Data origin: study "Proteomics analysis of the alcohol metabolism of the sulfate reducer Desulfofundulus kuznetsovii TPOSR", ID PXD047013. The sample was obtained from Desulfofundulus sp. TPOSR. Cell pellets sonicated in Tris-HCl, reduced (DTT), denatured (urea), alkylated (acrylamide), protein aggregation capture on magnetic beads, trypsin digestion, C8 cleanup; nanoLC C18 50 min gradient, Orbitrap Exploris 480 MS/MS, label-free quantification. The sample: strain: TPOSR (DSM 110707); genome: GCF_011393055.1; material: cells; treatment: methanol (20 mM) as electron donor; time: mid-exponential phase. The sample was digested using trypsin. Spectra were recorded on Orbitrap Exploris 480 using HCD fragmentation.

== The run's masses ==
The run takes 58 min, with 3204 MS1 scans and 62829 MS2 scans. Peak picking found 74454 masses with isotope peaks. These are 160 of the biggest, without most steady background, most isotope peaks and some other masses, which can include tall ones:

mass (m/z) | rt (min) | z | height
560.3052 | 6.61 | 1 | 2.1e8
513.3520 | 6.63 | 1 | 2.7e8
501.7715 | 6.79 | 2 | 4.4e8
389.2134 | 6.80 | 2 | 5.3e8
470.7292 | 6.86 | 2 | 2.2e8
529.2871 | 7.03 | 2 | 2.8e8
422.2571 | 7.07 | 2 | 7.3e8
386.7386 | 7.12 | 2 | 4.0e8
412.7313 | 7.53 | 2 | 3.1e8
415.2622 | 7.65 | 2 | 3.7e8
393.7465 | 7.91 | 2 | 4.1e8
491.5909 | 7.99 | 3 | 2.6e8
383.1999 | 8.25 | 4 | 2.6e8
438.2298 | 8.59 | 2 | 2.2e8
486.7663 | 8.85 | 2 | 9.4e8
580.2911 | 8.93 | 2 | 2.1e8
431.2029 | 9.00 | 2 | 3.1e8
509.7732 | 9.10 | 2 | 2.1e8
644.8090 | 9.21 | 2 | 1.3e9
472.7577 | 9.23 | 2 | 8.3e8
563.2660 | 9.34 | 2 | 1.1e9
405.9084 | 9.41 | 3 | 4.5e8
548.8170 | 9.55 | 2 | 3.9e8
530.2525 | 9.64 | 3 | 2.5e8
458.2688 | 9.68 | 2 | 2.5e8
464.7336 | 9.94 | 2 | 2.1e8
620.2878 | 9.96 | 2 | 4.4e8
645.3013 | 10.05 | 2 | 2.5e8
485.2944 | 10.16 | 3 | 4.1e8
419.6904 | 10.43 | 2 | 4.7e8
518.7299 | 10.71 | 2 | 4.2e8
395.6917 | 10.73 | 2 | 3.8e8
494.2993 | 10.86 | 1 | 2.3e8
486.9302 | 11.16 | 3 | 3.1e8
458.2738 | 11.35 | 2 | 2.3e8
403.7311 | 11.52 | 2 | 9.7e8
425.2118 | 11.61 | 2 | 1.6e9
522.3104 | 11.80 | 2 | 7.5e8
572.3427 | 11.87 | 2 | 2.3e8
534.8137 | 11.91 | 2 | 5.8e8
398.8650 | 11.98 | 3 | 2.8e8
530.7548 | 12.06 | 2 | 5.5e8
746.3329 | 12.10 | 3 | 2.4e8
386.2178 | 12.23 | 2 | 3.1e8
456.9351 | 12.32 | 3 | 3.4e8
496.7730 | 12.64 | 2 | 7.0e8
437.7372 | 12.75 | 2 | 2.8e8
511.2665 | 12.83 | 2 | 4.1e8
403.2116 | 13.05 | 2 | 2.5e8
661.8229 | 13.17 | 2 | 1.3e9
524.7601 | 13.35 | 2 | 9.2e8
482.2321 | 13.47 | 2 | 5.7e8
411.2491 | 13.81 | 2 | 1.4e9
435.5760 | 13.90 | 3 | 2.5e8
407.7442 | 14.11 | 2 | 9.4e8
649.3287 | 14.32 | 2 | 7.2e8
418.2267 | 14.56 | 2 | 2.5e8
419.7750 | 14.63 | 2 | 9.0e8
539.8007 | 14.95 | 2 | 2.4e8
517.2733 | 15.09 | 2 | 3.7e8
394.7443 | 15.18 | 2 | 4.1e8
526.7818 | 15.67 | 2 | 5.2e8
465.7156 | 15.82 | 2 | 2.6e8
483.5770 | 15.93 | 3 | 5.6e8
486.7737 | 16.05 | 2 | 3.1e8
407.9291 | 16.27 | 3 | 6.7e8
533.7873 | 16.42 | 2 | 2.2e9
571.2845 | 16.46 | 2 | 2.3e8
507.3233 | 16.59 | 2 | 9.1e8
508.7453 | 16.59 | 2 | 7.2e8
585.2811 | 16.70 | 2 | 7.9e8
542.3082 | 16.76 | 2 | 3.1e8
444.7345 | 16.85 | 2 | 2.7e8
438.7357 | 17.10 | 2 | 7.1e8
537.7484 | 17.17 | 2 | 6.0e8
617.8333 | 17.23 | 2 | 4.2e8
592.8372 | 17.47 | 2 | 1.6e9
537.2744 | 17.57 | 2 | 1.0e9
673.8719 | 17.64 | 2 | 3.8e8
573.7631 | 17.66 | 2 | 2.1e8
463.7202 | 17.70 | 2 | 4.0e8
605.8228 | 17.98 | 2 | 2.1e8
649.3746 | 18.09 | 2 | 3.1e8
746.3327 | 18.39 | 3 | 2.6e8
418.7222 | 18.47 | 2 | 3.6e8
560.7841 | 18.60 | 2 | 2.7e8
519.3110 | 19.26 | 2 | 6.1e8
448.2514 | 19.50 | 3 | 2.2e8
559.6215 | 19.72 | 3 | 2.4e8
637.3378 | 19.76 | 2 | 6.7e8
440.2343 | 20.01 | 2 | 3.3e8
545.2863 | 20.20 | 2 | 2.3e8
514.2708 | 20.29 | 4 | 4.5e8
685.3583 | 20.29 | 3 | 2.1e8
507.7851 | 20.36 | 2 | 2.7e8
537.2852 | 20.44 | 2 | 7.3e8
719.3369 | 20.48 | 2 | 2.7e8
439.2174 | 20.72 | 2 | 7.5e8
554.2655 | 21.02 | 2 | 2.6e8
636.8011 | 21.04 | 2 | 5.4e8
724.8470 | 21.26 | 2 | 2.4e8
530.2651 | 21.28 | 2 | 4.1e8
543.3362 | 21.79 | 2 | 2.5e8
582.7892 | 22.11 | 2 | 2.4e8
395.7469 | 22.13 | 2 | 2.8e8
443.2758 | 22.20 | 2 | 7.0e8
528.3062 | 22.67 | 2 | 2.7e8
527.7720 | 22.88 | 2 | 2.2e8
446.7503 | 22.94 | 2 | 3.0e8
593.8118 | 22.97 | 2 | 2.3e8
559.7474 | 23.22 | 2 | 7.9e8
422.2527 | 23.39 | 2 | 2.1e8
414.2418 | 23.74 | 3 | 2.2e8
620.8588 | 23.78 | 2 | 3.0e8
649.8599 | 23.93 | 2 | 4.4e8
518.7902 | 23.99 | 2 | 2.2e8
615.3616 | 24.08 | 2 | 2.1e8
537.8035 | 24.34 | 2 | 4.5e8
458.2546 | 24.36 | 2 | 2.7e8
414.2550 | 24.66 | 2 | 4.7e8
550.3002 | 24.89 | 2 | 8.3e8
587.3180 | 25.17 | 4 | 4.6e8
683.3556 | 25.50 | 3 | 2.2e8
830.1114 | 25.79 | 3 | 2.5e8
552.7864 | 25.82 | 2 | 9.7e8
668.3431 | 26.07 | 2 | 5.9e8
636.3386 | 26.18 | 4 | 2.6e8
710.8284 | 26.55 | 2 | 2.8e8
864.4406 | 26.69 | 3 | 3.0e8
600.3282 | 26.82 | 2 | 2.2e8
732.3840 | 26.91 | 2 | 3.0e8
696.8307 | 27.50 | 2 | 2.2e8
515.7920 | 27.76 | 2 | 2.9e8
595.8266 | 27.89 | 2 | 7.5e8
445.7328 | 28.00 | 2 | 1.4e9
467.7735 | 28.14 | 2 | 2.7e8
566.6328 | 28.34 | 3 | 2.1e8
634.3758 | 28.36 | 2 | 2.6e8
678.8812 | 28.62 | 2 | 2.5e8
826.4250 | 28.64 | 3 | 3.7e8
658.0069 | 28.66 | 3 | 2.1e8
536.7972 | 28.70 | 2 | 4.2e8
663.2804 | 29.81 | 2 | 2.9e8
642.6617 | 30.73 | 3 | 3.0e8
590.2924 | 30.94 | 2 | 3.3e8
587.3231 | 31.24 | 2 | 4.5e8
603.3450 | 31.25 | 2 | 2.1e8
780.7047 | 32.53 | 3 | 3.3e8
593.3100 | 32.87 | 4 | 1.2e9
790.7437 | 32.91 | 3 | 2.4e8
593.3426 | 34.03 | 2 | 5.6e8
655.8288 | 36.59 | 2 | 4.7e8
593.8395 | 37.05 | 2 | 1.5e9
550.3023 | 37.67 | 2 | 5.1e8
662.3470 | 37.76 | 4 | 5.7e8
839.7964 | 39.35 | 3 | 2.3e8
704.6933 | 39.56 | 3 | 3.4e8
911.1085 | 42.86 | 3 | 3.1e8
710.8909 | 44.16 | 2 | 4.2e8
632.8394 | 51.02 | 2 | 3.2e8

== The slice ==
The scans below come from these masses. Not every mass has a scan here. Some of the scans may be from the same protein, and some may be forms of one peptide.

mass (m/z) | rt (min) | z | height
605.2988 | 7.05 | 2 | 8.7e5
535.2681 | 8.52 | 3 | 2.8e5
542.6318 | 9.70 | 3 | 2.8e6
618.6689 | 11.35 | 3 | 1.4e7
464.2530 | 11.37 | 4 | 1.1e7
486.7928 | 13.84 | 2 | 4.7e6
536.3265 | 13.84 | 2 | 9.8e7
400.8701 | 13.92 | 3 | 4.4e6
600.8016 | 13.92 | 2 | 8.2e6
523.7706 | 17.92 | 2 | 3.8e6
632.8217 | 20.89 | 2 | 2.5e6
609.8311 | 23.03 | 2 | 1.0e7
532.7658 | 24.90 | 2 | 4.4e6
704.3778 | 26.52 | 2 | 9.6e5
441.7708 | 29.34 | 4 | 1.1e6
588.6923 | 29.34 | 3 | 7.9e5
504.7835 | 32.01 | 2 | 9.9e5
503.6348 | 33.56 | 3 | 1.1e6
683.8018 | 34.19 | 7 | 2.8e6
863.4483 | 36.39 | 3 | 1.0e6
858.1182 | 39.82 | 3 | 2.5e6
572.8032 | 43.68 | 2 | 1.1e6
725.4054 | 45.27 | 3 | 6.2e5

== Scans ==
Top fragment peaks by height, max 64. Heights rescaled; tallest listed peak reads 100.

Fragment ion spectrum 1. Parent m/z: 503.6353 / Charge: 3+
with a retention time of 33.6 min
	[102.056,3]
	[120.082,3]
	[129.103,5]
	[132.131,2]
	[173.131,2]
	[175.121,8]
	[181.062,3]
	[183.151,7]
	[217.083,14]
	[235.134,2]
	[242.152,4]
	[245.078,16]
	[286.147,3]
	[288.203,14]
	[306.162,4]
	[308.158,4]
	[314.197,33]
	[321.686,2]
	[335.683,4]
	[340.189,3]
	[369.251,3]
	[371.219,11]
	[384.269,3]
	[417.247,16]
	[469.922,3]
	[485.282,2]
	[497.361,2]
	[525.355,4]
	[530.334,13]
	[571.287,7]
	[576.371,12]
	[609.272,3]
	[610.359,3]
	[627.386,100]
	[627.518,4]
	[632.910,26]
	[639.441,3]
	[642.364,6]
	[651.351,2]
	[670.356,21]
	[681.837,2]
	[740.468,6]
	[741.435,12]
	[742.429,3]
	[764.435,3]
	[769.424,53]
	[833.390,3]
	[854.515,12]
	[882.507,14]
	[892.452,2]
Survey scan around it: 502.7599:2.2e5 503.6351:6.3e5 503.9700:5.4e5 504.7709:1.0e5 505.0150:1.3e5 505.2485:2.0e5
Assignments:
627.39	y5
769.42	b7
314.20	y5^2+
632.91	y11^2+
670.36	b6
417.25	y3
245.08	b2
882.51	b8
217.08	a2
288.20	y2
530.33	y4
741.44	a7
576.37	y10^2+
854.52	a8
175.12	y1
571.29	b5
642.36	a6
740.47	y6
335.68	b6^2+
102.06	immonium E
340.19	internal PIE
610.36	y5-NH3
286.15	b5^2+
Possible identities:
1. DELGRVVIPIELR (0.99)
From: AbrB/MazE/SpoVT family DNA-binding domain-containing protein (GFC01_10520, A0A6N7IT97, Desulfofundulus thermobenzoicus)

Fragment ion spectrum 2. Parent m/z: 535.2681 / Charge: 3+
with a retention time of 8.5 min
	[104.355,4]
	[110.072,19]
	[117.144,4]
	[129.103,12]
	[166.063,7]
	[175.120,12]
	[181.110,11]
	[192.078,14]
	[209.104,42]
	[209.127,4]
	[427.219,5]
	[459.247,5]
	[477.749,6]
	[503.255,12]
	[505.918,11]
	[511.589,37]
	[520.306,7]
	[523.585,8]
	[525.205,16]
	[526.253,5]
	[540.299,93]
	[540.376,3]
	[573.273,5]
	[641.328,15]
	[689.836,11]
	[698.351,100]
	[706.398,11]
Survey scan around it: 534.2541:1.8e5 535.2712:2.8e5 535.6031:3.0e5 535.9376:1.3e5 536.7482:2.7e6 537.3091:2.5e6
Assignments:
698.35	y11^2+
540.30	y8^2+
209.10	b2
511.59	y12^3+
110.07	immonium H
525.21	b5
641.33	y10^2+
175.12	y1
181.11	a2
689.84	y11-NH3^2+
573.27	b10^2+
459.25	y3
Possible identities:
1. AHNSDVREVHFHR (0.90)
From: LarA-like N-terminal domain-containing protein (SAMN02745219_01411, A0A1M6F9H2, Desulfofundulus thermosubterraneus)

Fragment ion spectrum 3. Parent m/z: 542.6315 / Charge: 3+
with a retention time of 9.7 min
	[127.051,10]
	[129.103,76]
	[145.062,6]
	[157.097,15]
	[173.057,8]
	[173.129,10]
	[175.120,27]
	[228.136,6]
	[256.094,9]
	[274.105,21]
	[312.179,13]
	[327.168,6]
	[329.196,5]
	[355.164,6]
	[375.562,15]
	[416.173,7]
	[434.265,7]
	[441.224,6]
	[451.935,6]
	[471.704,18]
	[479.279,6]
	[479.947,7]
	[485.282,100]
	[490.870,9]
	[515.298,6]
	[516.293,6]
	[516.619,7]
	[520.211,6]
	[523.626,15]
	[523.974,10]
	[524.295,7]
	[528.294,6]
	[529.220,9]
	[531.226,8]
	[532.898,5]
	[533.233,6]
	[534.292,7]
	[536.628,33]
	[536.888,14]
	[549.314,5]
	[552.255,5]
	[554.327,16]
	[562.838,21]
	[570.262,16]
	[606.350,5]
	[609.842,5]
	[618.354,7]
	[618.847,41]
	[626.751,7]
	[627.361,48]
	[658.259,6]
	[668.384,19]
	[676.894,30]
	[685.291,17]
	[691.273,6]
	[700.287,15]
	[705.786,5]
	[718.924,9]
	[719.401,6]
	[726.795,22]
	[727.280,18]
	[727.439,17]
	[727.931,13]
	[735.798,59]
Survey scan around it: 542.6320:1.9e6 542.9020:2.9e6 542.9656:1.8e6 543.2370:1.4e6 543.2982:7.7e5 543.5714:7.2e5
Assignments:
485.28	y13^3+
627.36	y11^2+
618.85	y11-NH3^2+
536.63	p-H2O^3+
676.89	y12^2+
175.12	y1
274.11	b3
562.84	y10^2+
668.38	y12-NH3^2+
554.33	y10-NH3^2+
523.63	y14^3+
256.09	b3-H2O
173.06	b2
434.27	y8^2+
618.35	y11-H2O^2+
145.06	a2
355.16	b4-H2O
329.20	y6^2+
Possible identities:
1. GDTVETRPIAGTRPR (0.99)
From: Anthranilate synthase component 1 (SAMN02745219_02008, A0A1M6HGA7, Desulfofundulus thermosubterraneus)

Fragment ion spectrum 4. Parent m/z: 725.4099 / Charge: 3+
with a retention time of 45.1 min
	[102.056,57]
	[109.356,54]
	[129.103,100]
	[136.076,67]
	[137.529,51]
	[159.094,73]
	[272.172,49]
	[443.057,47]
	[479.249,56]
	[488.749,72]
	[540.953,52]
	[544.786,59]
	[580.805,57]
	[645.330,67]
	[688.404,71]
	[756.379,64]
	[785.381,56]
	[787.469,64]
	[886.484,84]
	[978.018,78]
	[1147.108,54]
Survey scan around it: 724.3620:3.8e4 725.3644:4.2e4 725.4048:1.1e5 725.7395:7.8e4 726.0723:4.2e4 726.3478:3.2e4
Assignments: -
Possible identities: unknown

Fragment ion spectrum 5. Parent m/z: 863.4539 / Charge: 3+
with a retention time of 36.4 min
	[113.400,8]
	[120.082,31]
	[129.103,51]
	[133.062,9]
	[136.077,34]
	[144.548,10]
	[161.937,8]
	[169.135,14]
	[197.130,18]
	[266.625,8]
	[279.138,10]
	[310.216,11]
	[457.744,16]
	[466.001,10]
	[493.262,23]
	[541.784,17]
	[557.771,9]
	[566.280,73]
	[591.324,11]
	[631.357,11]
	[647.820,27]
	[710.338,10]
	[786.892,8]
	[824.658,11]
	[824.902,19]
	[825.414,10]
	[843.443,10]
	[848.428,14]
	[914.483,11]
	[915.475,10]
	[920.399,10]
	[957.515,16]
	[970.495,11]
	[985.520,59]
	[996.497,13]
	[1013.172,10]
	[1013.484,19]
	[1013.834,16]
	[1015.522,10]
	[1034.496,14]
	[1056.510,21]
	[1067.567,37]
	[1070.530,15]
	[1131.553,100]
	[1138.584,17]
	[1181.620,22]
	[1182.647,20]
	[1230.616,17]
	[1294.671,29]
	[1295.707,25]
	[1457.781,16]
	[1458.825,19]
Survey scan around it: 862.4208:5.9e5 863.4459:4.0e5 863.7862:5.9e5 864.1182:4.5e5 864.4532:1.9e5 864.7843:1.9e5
Assignments:
1131.55	y10
566.28	y10^2+
985.52	b9
136.08	immonium Y
120.08	immonium F
1294.67	p^2+
647.82	y11^2+
493.26	b9^2+
1181.62	b11
197.13	internal PV
1230.62	y11-CH4SO
541.78	b10^2+
1457.78	b13
957.52	a9
457.74	b8^2+
1034.50	y9
169.14	internal PV-CO
848.43	y7
631.36	b5
310.22	internal PVI
970.50	y18-H2O^2+
914.48	b8
591.32	b11^2+
843.44	b7
825.41	b7-H2O
557.77	y10-NH3^2+
Possible identities:
1. VRDLFPDAAPVIYPGENGLEM[Oxidation]IR (0.90)
From: LarA-like N-terminal domain-containing protein (SAMN02745219_01411, A0A1M6F9H2, Desulfofundulus thermosubterraneus)

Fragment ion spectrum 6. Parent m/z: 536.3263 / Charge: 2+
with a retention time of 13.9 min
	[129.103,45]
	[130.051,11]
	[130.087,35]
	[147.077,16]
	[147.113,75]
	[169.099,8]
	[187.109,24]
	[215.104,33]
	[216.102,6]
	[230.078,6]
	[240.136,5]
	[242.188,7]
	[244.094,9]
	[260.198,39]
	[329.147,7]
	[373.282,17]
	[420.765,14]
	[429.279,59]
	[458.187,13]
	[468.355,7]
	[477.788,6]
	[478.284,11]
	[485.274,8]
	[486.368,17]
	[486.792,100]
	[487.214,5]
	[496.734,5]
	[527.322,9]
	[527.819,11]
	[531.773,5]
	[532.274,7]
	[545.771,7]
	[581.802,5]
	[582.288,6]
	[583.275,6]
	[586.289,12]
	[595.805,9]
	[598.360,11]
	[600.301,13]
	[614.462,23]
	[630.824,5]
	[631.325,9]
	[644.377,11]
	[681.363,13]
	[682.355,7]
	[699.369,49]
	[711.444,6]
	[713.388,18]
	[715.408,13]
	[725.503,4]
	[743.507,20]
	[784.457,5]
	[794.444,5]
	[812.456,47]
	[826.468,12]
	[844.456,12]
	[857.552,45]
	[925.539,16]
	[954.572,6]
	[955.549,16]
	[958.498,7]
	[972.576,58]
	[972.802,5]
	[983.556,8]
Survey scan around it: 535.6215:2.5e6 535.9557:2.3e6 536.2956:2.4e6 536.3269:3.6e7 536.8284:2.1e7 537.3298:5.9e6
Assignments:
486.79	y8^2+
147.11	y1
429.28	y7^2+
972.58	y8
699.37	b6
812.46	b7
857.55	y7
129.10	y1-H2O
260.20	y2
130.09	y1-NH3
215.10	b2
187.11	a2
614.46	y5
743.51	y6
486.37	y4
373.28	y3
925.54	b8
955.55	y8-NH3
420.77	y7-NH3^2+
458.19	b4
681.36	b6-H2O
586.29	b5
527.82	p-NH3^2+
244.09	internal NE
527.32	p-H2O^2+
485.27	internal NEKI
242.19	y2-H2O
329.15	b3
468.36	y4-H2O
477.79	y8-H2O^2+
230.08	internal DN
954.57	y8-H2O
784.46	a7
487.21	internal DNEK
794.44	b7-H2O
Possible identities:
1. VDNEKIILK (0.99)
From: AbrB/MazE/SpoVT family DNA-binding domain-containing protein (GFC01_10520, A0A6N7IT97, Desulfofundulus thermobenzoicus)

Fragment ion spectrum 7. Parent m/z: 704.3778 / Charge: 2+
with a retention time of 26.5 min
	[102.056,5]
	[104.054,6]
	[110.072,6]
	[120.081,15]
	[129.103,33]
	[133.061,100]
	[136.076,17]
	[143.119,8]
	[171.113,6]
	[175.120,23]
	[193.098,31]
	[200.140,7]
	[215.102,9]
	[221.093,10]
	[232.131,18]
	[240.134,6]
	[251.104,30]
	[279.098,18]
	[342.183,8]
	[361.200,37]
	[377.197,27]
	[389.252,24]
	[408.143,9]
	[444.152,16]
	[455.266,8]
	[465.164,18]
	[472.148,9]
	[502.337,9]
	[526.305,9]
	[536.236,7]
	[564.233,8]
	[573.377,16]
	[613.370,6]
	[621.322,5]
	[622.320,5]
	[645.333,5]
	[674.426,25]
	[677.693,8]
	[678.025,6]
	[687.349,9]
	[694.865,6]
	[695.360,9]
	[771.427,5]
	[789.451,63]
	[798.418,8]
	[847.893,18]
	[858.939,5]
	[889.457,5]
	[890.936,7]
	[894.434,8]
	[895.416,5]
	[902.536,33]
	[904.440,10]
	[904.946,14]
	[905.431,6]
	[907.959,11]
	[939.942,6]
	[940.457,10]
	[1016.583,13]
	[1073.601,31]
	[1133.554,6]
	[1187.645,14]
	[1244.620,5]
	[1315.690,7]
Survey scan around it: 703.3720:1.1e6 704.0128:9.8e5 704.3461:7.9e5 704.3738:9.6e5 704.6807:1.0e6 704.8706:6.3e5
Assignments:
789.45	y7
902.54	y8
1073.60	y10
193.10	a2
674.43	y6
389.25	y3
175.12	y1
136.08	immonium Y
573.38	y5
1187.65	y11
1016.58	y9
221.09	b2
695.36	p-H2O^2+
502.34	y4
Possible identities:
1. GYNGNLDTAITIR (0.90)
From: Anthranilate synthase component 1 (SAMN02745219_02008, A0A1M6HGA7, Desulfofundulus thermosubterraneus)

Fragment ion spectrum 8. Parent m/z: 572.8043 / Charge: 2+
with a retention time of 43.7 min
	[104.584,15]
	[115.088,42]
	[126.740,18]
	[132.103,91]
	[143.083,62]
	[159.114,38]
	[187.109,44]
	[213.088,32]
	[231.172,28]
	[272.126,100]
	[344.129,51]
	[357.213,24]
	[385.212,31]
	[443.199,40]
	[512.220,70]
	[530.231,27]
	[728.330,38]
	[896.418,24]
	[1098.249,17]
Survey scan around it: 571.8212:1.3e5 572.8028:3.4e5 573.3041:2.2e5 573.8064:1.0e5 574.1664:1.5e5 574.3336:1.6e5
Assignments:
272.13	b3
132.10	y1
143.08	b2
344.13	internal PDM
187.11	internal VS
115.09	a2
443.20	internal PDMV
728.33	b7
159.11	internal VS-CO
213.09	internal PD
385.21	b4
231.17	y2
530.23	internal PDMVS
896.42	b9-H2O
357.21	a4
Possible identities:
1. AAELPDMVSVL (0.99)
From: LarA-like N-terminal domain-containing protein (SAMN02745219_01411, A0A1M6F9H2, Desulfofundulus thermosubterraneus)

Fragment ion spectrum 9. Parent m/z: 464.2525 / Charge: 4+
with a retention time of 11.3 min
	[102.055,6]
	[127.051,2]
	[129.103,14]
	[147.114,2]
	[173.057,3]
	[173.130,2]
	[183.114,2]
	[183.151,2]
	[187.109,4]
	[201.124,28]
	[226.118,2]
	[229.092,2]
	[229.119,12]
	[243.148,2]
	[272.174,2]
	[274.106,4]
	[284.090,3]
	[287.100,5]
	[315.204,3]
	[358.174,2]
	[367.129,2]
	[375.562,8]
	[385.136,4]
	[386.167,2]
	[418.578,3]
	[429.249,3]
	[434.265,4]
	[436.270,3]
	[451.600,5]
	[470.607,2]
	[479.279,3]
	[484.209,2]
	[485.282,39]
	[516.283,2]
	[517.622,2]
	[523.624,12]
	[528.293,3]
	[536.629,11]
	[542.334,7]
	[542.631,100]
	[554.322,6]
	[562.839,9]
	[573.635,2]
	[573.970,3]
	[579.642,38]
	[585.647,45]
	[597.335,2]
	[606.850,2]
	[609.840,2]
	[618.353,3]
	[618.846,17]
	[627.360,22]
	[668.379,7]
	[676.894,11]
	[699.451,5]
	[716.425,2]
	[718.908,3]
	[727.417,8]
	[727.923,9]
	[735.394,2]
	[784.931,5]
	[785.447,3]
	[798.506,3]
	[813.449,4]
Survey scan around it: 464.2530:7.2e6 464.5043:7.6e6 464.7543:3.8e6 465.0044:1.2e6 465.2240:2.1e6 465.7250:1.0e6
Relative to scan 3, this peptide measures about 228.11 Da heavier. Recurring here: scan 3's y8^2+, y10^2+, y11^2+, y12^2+, y13^3+ and y14^3+.
Assignments:
542.63	y15^3+
585.65	y16^3+
485.28	y13^3+
201.12	a2
627.36	y11^2+
618.85	y11-NH3^2+
229.12	b2
523.62	y14^3+
676.89	y12^2+
562.84	y10^2+
727.92	y13^2+ isotope
727.42	y13^2+
375.56	y10^3+
668.38	y12-NH3^2+
102.06	immonium E
554.32	y10-NH3^2+
451.60	y12^3+
784.93	y14^2+
274.11	internal GDT
434.27	y8^2+
813.45	y15^2+
173.06	internal GD
418.58	y11^3+
718.91	y13-NH3^2+
618.35	y11-H2O^2+
272.17	y2
484.21	b5-H2O
Possible identities:
1. VEGDTVETRPIAGTRPR (0.99)
From: Anthranilate synthase component 1 (SAMN02745219_02008, A0A1M6HGA7, Desulfofundulus thermosubterraneus)

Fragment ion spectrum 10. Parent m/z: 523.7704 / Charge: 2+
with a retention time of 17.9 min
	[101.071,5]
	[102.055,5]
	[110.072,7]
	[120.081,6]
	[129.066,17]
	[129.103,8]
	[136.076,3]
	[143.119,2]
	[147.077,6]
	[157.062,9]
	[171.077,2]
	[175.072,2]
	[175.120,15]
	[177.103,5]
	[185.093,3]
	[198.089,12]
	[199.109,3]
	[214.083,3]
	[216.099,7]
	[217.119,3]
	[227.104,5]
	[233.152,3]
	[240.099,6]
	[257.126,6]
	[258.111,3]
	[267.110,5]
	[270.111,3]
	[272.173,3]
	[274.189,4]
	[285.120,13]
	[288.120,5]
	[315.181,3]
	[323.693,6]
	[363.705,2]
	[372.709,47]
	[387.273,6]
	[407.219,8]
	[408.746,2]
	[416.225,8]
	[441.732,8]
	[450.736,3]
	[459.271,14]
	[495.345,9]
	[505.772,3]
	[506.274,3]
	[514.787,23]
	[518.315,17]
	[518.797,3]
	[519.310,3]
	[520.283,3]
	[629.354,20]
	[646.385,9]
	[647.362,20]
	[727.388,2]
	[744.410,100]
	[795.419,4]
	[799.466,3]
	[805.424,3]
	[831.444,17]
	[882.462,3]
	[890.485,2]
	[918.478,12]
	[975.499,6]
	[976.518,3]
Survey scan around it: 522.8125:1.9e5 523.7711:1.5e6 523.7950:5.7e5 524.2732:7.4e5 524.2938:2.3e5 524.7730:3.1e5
Assignments:
744.41	y6
372.71	y6^2+
647.36	y5
831.44	y7
518.32	y4
129.07	b2
175.12	y1
285.12	b4-H2O
198.09	b3-H2O
918.48	y8
157.06	internal SS-H2O
407.22	y7-H2O^2+
416.23	y7^2+
216.10	b3
975.50	y9
387.27	y3
147.08	internal SS-CO
102.06	immonium E
101.07	a2
227.10	internal PE
274.19	y2
185.09	internal SP
199.11	internal PE-CO
450.74	y8-H2O^2+
727.39	y6-NH3
175.07	internal SS
363.71	y6-H2O^2+
Possible identities:
1. AGSSPEMLVR (0.99)
From: Anthranilate synthase component 1 (SAMN02745219_02008, A0A1M6HGA7, Desulfofundulus thermosubterraneus)

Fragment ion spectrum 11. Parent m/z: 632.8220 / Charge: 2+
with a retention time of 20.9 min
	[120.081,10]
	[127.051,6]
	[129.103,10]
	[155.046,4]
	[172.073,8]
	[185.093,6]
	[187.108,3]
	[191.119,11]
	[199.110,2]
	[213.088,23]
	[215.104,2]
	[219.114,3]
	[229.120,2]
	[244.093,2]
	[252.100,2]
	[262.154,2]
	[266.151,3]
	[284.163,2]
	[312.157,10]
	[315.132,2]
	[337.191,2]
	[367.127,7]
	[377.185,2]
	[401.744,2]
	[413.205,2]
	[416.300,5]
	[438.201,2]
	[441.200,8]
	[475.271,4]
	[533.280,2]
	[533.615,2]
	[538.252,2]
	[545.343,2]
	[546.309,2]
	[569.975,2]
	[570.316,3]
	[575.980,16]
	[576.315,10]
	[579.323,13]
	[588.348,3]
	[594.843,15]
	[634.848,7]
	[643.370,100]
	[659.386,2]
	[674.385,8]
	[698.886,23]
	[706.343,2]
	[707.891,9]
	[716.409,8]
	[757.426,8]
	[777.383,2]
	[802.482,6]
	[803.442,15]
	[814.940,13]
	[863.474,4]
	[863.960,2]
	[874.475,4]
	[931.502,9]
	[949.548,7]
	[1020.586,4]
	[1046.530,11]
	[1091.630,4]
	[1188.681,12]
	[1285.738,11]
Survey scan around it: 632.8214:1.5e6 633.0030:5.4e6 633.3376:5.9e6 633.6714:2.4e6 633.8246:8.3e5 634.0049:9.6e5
Assignments:
803.44	y8
1046.53	y11
191.12	a2
120.08	immonium F
931.50	y10
716.41	y7
874.48	y9
475.27	y4
219.11	b2
588.35	y5
659.39	y6
262.15	y2
Possible identities:
1. AFDGASGALNVSR (0.99)
From: LarA-like N-terminal domain-containing protein (SAMN02745219_01411, A0A1M6F9H2, Desulfofundulus thermosubterraneus)

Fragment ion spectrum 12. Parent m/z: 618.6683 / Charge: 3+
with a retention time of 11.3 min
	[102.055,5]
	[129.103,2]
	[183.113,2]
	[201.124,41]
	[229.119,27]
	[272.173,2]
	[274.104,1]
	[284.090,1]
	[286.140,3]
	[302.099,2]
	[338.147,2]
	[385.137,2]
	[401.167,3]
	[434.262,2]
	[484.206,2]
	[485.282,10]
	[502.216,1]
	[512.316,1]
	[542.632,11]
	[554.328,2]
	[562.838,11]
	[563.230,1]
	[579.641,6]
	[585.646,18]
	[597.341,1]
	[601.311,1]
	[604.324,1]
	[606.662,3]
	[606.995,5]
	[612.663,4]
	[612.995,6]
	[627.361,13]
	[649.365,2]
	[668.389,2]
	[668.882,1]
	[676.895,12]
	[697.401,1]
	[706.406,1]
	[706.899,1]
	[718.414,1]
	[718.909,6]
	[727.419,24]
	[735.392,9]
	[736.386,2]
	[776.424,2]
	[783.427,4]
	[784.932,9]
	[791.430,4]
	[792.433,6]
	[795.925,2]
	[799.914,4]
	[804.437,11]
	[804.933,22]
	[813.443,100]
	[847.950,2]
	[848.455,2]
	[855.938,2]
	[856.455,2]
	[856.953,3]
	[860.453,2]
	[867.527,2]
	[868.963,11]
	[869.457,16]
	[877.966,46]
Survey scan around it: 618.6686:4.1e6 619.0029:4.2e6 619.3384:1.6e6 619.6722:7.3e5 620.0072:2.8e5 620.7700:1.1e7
Same neutral mass as scan 9, in a different charge state and at about the same time. Recurring here: scan 9's y10^2+, y11^2+, y12^2+, y13^2+, y14^2+, y15^2+, y15^3+ and y16^3+.
Assignments:
813.44	y15^2+
877.97	y16^2+
201.12	a2
229.12	b2
727.42	y13^2+
804.93	y15-NH3^2+
585.65	y16^3+
869.46	y16-NH3^2+
627.36	y11^2+
676.90	y12^2+
562.84	y10^2+
868.96	y16-H2O^2+
804.44	y15-H2O^2+
542.63	y15^3+
784.93	y14^2+
613.00	p-NH3^3+
718.91	y13-NH3^2+
102.06	immonium E
612.66	p-H2O^3+
401.17	b4
286.14	b3
554.33	y10-NH3^2+
867.53	y8
272.17	y2
776.42	y14-NH3^2+
302.10	internal EGD
484.21	b5-H2O
434.26	y8^2+
502.22	b5
718.41	y13-H2O^2+
274.10	internal GDT
284.09	internal EGD-H2O
512.32	y9^2+
Possible identities:
1. VEGDTVETRPIAGTRPR (0.99)
From: Anthranilate synthase component 1 (SAMN02745219_02008, A0A1M6HGA7, Desulfofundulus thermosubterraneus)

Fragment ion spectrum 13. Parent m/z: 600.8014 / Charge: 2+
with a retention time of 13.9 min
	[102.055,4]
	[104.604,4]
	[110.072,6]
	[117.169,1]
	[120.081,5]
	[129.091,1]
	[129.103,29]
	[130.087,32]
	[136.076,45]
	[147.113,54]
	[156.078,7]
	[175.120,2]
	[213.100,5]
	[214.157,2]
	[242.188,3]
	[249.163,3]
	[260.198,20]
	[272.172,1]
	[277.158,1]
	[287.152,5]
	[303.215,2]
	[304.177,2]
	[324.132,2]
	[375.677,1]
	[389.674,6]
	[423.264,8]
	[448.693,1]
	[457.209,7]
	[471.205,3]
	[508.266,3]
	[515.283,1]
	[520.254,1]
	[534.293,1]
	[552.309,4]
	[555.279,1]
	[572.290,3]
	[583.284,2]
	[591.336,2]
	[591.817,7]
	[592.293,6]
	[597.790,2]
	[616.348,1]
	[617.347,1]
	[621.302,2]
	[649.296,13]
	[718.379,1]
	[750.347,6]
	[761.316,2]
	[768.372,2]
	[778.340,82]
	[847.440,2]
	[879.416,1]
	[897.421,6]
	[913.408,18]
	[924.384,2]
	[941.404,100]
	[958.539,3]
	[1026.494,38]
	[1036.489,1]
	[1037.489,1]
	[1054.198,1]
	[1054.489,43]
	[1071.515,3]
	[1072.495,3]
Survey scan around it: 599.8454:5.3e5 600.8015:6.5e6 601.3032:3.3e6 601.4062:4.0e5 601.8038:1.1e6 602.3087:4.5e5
Assignments:
941.40	b7
778.34	b6
147.11	y1
136.08	immonium Y
1054.49	b8
1026.49	a8
130.09	y1-NH3
129.10	y1-H2O
260.20	y2
913.41	a7
649.30	b5
423.26	y3
592.29	p-NH3^2+
897.42	y7
389.67	b6^2+
750.35	a6
120.08	immonium F
287.15	b2-NH3
552.31	y4
102.06	immonium E
249.16	internal YI-CO
242.19	y2-H2O
471.21	b7^2+
304.18	b2
924.38	b7-NH3
761.32	b6-NH3
621.30	a5
879.42	y7-H2O
520.25	b4
277.16	internal YI
534.29	y4-H2O
Possible identities:
1. FRESEEYIK (0.99)
From: LarA-like N-terminal domain-containing protein (SAMN02745219_01411, A0A1M6F9H2, Desulfofundulus thermosubterraneus)

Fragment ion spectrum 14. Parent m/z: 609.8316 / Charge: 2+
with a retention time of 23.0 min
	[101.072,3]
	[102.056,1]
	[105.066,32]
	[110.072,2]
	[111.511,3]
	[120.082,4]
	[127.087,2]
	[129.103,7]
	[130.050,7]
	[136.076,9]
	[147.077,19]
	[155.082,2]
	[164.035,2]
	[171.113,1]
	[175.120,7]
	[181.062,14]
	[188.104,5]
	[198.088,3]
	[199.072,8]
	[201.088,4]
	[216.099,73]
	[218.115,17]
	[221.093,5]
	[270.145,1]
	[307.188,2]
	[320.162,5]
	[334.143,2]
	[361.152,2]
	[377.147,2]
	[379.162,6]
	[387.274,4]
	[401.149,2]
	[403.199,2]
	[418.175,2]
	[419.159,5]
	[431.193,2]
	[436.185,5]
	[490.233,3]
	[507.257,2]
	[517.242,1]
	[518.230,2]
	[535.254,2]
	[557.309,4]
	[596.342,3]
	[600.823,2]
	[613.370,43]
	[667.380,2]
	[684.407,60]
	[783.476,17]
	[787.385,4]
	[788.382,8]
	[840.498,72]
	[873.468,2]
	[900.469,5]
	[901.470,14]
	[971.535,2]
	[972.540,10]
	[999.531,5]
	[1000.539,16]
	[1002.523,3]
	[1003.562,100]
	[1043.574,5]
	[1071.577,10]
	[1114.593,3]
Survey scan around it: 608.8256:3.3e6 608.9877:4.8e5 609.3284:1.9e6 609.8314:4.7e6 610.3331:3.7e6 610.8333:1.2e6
Assignments:
1003.56	y9
216.10	b2
840.50	y8
684.41	y6
613.37	y5
783.48	y7
136.08	immonium Y
199.07	b2-NH3
175.12	y1
379.16	b3
320.16	internal YGV
436.19	b4
419.16	b4-NH3
188.10	a2
221.09	internal YG
387.27	y3
557.31	y10-H2O^2+
198.09	b2-H2O
101.07	immonium Q
1114.59	y10-NH3
596.34	y5-NH3
507.26	a5
535.25	b5
361.15	b3-H2O
307.19	y5^2+
667.38	y6-NH3
600.82	p-H2O^2+
418.18	b4-H2O
518.23	b5-NH3
517.24	b5-H2O
171.11	internal VA
102.06	immonium E
Possible identities:
1. SQYGVAPELVR (0.99)
From: LarA-like N-terminal domain-containing protein (SAMN02745219_01411, A0A1M6F9H2, Desulfofundulus thermosubterraneus)

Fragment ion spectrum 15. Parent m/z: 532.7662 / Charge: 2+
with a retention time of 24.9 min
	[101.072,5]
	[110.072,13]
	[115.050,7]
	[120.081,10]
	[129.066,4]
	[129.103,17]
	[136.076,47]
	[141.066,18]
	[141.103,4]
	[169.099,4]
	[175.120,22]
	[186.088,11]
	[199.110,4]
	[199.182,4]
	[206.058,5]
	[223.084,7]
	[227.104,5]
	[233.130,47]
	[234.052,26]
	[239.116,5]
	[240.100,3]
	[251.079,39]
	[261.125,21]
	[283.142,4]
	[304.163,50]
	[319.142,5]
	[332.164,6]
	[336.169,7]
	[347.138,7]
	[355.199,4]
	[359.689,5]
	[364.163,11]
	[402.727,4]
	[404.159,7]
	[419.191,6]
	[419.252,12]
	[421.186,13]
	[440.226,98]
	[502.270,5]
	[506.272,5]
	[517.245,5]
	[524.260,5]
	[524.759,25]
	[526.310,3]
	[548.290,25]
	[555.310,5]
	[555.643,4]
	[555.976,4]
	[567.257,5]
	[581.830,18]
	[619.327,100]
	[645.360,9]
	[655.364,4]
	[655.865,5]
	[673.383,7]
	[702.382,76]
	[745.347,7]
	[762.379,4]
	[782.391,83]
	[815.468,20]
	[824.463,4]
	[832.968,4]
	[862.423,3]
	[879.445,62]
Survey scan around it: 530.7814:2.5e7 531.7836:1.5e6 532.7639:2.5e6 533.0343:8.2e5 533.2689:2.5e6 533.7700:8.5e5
Assignments:
619.33	y5
440.23	y7^2+
782.39	y6
879.45	y7
136.08	immonium Y
233.13	internal PY-CO
548.29	y4
175.12	y1
261.13	internal PY
186.09	b3
115.05	b2
332.16	internal APY
101.07	internal GA-CO
517.25	b6
169.10	internal AP
283.14	b4
129.07	internal GA
141.10	internal AP-CO
862.42	y7-NH3
Possible identities:
1. GGAPYAEMLR (0.99)
From: LarA-like N-terminal domain-containing protein (SAMN02745219_01411, A0A1M6F9H2, Desulfofundulus thermosubterraneus)

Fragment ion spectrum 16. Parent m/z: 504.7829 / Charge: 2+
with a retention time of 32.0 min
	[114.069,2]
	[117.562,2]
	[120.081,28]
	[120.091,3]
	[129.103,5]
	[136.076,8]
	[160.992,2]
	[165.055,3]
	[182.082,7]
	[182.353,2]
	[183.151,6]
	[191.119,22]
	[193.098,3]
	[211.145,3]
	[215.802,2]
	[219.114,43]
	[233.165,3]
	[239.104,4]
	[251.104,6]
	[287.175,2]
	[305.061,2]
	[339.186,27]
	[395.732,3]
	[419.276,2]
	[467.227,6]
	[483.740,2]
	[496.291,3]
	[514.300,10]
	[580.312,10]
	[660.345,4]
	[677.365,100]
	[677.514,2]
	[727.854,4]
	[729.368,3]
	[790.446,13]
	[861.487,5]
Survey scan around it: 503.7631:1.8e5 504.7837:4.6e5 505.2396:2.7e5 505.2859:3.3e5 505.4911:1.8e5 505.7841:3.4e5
Assignments:
677.37	y5
219.11	b2
120.08	immonium F
339.19	y5^2+
191.12	a2
790.45	y6
580.31	y4
136.08	immonium Y
182.08	y1
467.23	y3
183.15	internal LP-CO
861.49	y7
660.35	y5-NH3
395.73	y6^2+
496.29	internal PIER
211.15	internal LP
Possible identities:
1. FALPIERY (0.99)
From: Superfamily II DNA or RNA helicase, SNF2 family (SAMN02745219_02392, A0A1M6IPZ6, Desulfofundulus thermosubterraneus)

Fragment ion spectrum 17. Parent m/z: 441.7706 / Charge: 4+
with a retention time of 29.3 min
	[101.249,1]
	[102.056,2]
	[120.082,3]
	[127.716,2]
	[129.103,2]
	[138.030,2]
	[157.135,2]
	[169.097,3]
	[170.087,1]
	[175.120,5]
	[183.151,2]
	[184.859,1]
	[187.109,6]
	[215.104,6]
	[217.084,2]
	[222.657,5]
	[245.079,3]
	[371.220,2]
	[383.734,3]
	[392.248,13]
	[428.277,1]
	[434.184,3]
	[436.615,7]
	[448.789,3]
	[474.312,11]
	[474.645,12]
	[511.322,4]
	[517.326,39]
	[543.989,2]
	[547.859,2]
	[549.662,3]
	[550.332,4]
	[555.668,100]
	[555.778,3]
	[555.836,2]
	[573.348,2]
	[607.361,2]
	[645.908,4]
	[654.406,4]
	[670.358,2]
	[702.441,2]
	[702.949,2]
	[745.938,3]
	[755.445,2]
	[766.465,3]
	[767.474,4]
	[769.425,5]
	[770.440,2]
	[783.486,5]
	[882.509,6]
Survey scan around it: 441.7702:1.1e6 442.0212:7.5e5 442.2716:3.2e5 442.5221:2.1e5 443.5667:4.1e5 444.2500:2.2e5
Assignments:
555.67	y14^3+
517.33	y13^3+
392.25	y6^2+
474.65	y12^3+ isotope
474.31	y12^3+
436.62	y11^3+
215.10	b2
187.11	a2
222.66	y3^2+
769.43	b7
783.49	y6
175.12	y1
645.91	y11-NH3^2+
766.47	y6-NH3
383.73	y6-NH3^2+
448.79	y7^2+
245.08	internal DE
573.35	y4
702.44	y12-NH3^2+
547.86	y9^2+
670.36	b6
102.06	immonium E
217.08	internal DE-CO
Possible identities:
1. VDELGRVVIPIELRR (0.99)
From: AbrB/MazE/SpoVT family DNA-binding domain-containing protein (GFC01_10520, A0A6N7IT97, Desulfofundulus thermobenzoicus)

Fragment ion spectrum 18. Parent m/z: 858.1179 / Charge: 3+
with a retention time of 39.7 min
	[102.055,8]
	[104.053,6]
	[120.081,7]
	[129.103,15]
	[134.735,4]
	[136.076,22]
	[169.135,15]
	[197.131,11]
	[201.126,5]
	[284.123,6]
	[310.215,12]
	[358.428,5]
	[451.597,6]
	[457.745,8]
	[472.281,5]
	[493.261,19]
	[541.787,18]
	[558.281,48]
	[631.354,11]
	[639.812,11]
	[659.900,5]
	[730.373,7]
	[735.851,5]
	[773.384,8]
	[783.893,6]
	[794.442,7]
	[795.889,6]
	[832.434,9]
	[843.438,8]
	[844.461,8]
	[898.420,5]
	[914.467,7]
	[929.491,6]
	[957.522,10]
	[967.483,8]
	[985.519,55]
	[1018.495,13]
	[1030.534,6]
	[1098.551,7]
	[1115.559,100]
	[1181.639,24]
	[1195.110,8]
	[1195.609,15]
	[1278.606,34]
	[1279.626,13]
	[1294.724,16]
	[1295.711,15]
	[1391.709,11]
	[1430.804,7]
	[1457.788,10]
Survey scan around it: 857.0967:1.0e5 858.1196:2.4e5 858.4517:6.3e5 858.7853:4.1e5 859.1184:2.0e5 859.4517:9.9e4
Compared with scan 5, this peptide measures about 16.01 Da lighter. The peaks in common include scan 5's b7, b8, b8^2+, b9, b9^2+, b10^2+, b11 and b13. Moved by the same mass, divided by the ion's charge: scan 5's y7 to 832.43, y9 to 1018.50, y10 to 1115.56, y10^2+ to 558.28, y11^2+ to 639.81.
Assignments:
1115.56	y10
985.52	b9
558.28	y10^2+
1278.61	y11
1181.64	b11
136.08	immonium Y
493.26	b9^2+
541.79	b10^2+
1294.72	b12
169.14	internal PV-CO
1018.50	y9
310.22	internal PVI
197.13	internal PV
631.35	b5
639.81	y11^2+
1391.71	y12
1457.79	b13
957.52	a9
832.43	y7
457.75	b8^2+
843.44	b7
102.06	immonium E
967.48	b9-H2O
120.08	immonium F
914.47	b8
104.05	immonium M
284.12	internal PDA
Possible identities:
1. VRDLFPDAAPVIYPGENGLEMIR (0.90)
From: LarA-like N-terminal domain-containing protein (SAMN02745219_01411, A0A1M6F9H2, Desulfofundulus thermosubterraneus)

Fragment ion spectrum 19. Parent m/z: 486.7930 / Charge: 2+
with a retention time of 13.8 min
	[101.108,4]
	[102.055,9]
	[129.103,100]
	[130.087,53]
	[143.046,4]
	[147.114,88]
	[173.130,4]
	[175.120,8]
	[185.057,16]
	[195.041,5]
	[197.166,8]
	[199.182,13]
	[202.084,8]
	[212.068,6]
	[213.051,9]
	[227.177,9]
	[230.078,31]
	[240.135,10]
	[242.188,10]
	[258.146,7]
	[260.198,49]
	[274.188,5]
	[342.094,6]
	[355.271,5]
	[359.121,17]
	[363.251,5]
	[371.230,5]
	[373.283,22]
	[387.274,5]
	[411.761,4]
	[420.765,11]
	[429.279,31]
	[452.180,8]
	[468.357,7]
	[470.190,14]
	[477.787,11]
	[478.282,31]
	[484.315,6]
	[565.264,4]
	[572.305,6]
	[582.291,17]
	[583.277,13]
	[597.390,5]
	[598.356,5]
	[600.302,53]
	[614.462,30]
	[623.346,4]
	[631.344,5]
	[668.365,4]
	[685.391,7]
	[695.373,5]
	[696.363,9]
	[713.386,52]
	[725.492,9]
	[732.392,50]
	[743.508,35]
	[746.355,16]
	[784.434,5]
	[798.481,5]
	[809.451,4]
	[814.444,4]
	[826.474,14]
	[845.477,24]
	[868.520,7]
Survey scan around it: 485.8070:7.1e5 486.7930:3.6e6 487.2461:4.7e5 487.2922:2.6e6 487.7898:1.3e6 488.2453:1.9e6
Relative to scan 6, this peptide measures about 99.07 Da lighter. The two peak together, so the shorter may have broken off the longer in the ion source. Recurring here: scan 6's y1, y2, y3, y5, y6 and y7^2+. Shifted by that mass: that scan's b3 to 230.08 (b2 here), b4 to 359.12 (b3 here), b6 to 600.30 (b5 here), b7 to 713.39 (b6 here), b8 to 826.47 (b7 here).
Assignments:
129.10	y1-H2O
147.11	y1
130.09	y1-NH3
600.30	b5
713.39	b6
260.20	y2
743.51	y6
478.28	p-NH3^2+
429.28	y7^2+
230.08	b2
614.46	y5
373.28	y3
582.29	b5-H2O
359.12	b3
470.19	b4-NH3
826.47	b7
199.18	internal II-CO
583.28	b5-NH3
420.77	y7-NH3^2+
477.79	p-H2O^2+
242.19	y2-H2O
240.14	internal EK-H2O
696.36	b6-NH3
102.06	immonium E
227.18	internal II
213.05	b2-NH3
725.49	y6-H2O
202.08	a2
468.36	y4-H2O
685.39	a6
258.15	internal EK
342.09	b3-NH3
484.32	internal EKII
212.07	b2-H2O
572.31	a5
363.25	y6-H2O^2+
695.37	b6-H2O
355.27	y3-H2O
371.23	internal EKI
798.48	a7
101.11	immonium K
809.45	b7-NH3
Possible identities:
1. DNEKIILK (0.99)
From: AbrB/MazE/SpoVT family DNA-binding domain-containing protein (GFC01_10520, A0A6N7IT97, Desulfofundulus thermobenzoicus)

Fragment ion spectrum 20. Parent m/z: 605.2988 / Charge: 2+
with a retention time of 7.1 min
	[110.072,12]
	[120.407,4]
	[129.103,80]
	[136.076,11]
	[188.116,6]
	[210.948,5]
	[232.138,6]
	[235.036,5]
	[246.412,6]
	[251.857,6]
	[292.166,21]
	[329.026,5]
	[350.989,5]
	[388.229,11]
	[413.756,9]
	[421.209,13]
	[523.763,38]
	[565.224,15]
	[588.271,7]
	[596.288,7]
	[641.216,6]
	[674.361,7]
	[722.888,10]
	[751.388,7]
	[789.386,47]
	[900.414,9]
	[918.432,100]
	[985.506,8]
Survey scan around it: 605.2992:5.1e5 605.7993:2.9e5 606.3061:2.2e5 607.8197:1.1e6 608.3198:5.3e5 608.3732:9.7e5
Assignments:
918.43	y9
789.39	y8
523.76	y10^2+
292.17	b2
421.21	b3
388.23	y4
136.08	immonium Y
900.41	y9-H2O
588.27	b5-H2O
596.29	p-H2O^2+
232.14	y2
Possible identities:
1. YKEGQSEGVGR (0.99)
From: Superfamily II DNA or RNA helicase, SNF2 family (SAMN02745219_02392, A0A1M6IPZ6, Desulfofundulus thermosubterraneus)

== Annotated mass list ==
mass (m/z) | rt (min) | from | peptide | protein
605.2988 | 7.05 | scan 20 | YKEGQSEGVGR | Superfamily II DNA or RNA helicase, SNF2 family (A0A1M6IPZ6)
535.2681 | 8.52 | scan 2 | AHNSDVREVHFHR | LarA-like N-terminal domain-containing protein (A0A1M6F9H2)
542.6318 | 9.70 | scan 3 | GDTVETRPIAGTRPR | Anthranilate synthase component 1 (A0A1M6HGA7)
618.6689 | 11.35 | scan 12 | VEGDTVETRPIAGTRPR | Anthranilate synthase component 1 (A0A1M6HGA7)
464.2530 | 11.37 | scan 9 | VEGDTVETRPIAGTRPR | Anthranilate synthase component 1 (A0A1M6HGA7)
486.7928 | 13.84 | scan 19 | DNEKIILK | AbrB/MazE/SpoVT family DNA-binding domain-containing protein (A0A6N7IT97)
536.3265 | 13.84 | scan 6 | VDNEKIILK | AbrB/MazE/SpoVT family DNA-binding domain-containing protein (A0A6N7IT97)
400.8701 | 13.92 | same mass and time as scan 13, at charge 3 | FRESEEYIK | LarA-like N-terminal domain-containing protein (A0A1M6F9H2)
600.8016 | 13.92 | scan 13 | FRESEEYIK | LarA-like N-terminal domain-containing protein (A0A1M6F9H2)
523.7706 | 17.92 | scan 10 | AGSSPEMLVR | Anthranilate synthase component 1 (A0A1M6HGA7)
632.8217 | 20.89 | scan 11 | AFDGASGALNVSR | LarA-like N-terminal domain-containing protein (A0A1M6F9H2)
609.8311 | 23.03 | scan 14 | SQYGVAPELVR | LarA-like N-terminal domain-containing protein (A0A1M6F9H2)
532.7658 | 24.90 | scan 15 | GGAPYAEMLR | LarA-like N-terminal domain-containing protein (A0A1M6F9H2)
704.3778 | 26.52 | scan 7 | GYNGNLDTAITIR | Anthranilate synthase component 1 (A0A1M6HGA7)
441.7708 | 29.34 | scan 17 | VDELGRVVIPIELRR | AbrB/MazE/SpoVT family DNA-binding domain-containing protein (A0A6N7IT97)
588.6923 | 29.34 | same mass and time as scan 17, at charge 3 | VDELGRVVIPIELRR | AbrB/MazE/SpoVT family DNA-binding domain-containing protein (A0A6N7IT97)
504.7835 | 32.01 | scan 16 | FALPIERY | Superfamily II DNA or RNA helicase, SNF2 family (A0A1M6IPZ6)
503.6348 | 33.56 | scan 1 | DELGRVVIPIELR | AbrB/MazE/SpoVT family DNA-binding domain-containing protein (A0A6N7IT97)
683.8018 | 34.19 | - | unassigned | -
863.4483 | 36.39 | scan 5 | VRDLFPDAAPVIYPGENGLEM[Oxidation]IR | LarA-like N-terminal domain-containing protein (A0A1M6F9H2)
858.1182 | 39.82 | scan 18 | VRDLFPDAAPVIYPGENGLEMIR | LarA-like N-terminal domain-containing protein (A0A1M6F9H2)
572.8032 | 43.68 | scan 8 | AAELPDMVSVL | LarA-like N-terminal domain-containing protein (A0A1M6F9H2)
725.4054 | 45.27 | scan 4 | unassigned | -

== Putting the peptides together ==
- Scans 1, 6, 17 and 19: 4 peptides of AbrB/MazE/SpoVT family DNA-binding domain-containing protein (GFC01_10520, A0A6N7IT97, Desulfofundulus thermobenzoicus). These scans cover residues 10-24 and 38-46 of its 84 residues.
- Scans 2, 5, 8, 11, 13, 14, 15 and 18: 7 peptides of LarA-like N-terminal domain-containing protein (SAMN02745219_01411, A0A1M6F9H2, Desulfofundulus thermosubterraneus). These scans cover residues 14-24, 27-60, 94-103, 128-136, 182-194 and 429-441 of its 480 residues.
- Scans 3, 7, 9, 10 and 12: 4 peptides of Anthranilate synthase component 1 (SAMN02745219_02008, A0A1M6HGA7, Desulfofundulus thermosubterraneus). These scans cover residues 346-372 and 491-503 of its 550 residues.
- Scans 16 and 20: 2 peptides of Superfamily II DNA or RNA helicase, SNF2 family (SAMN02745219_02392, A0A1M6IPZ6, Desulfofundulus thermosubterraneus). These scans cover residues 436-446 and 761-768 of its 1049 residues.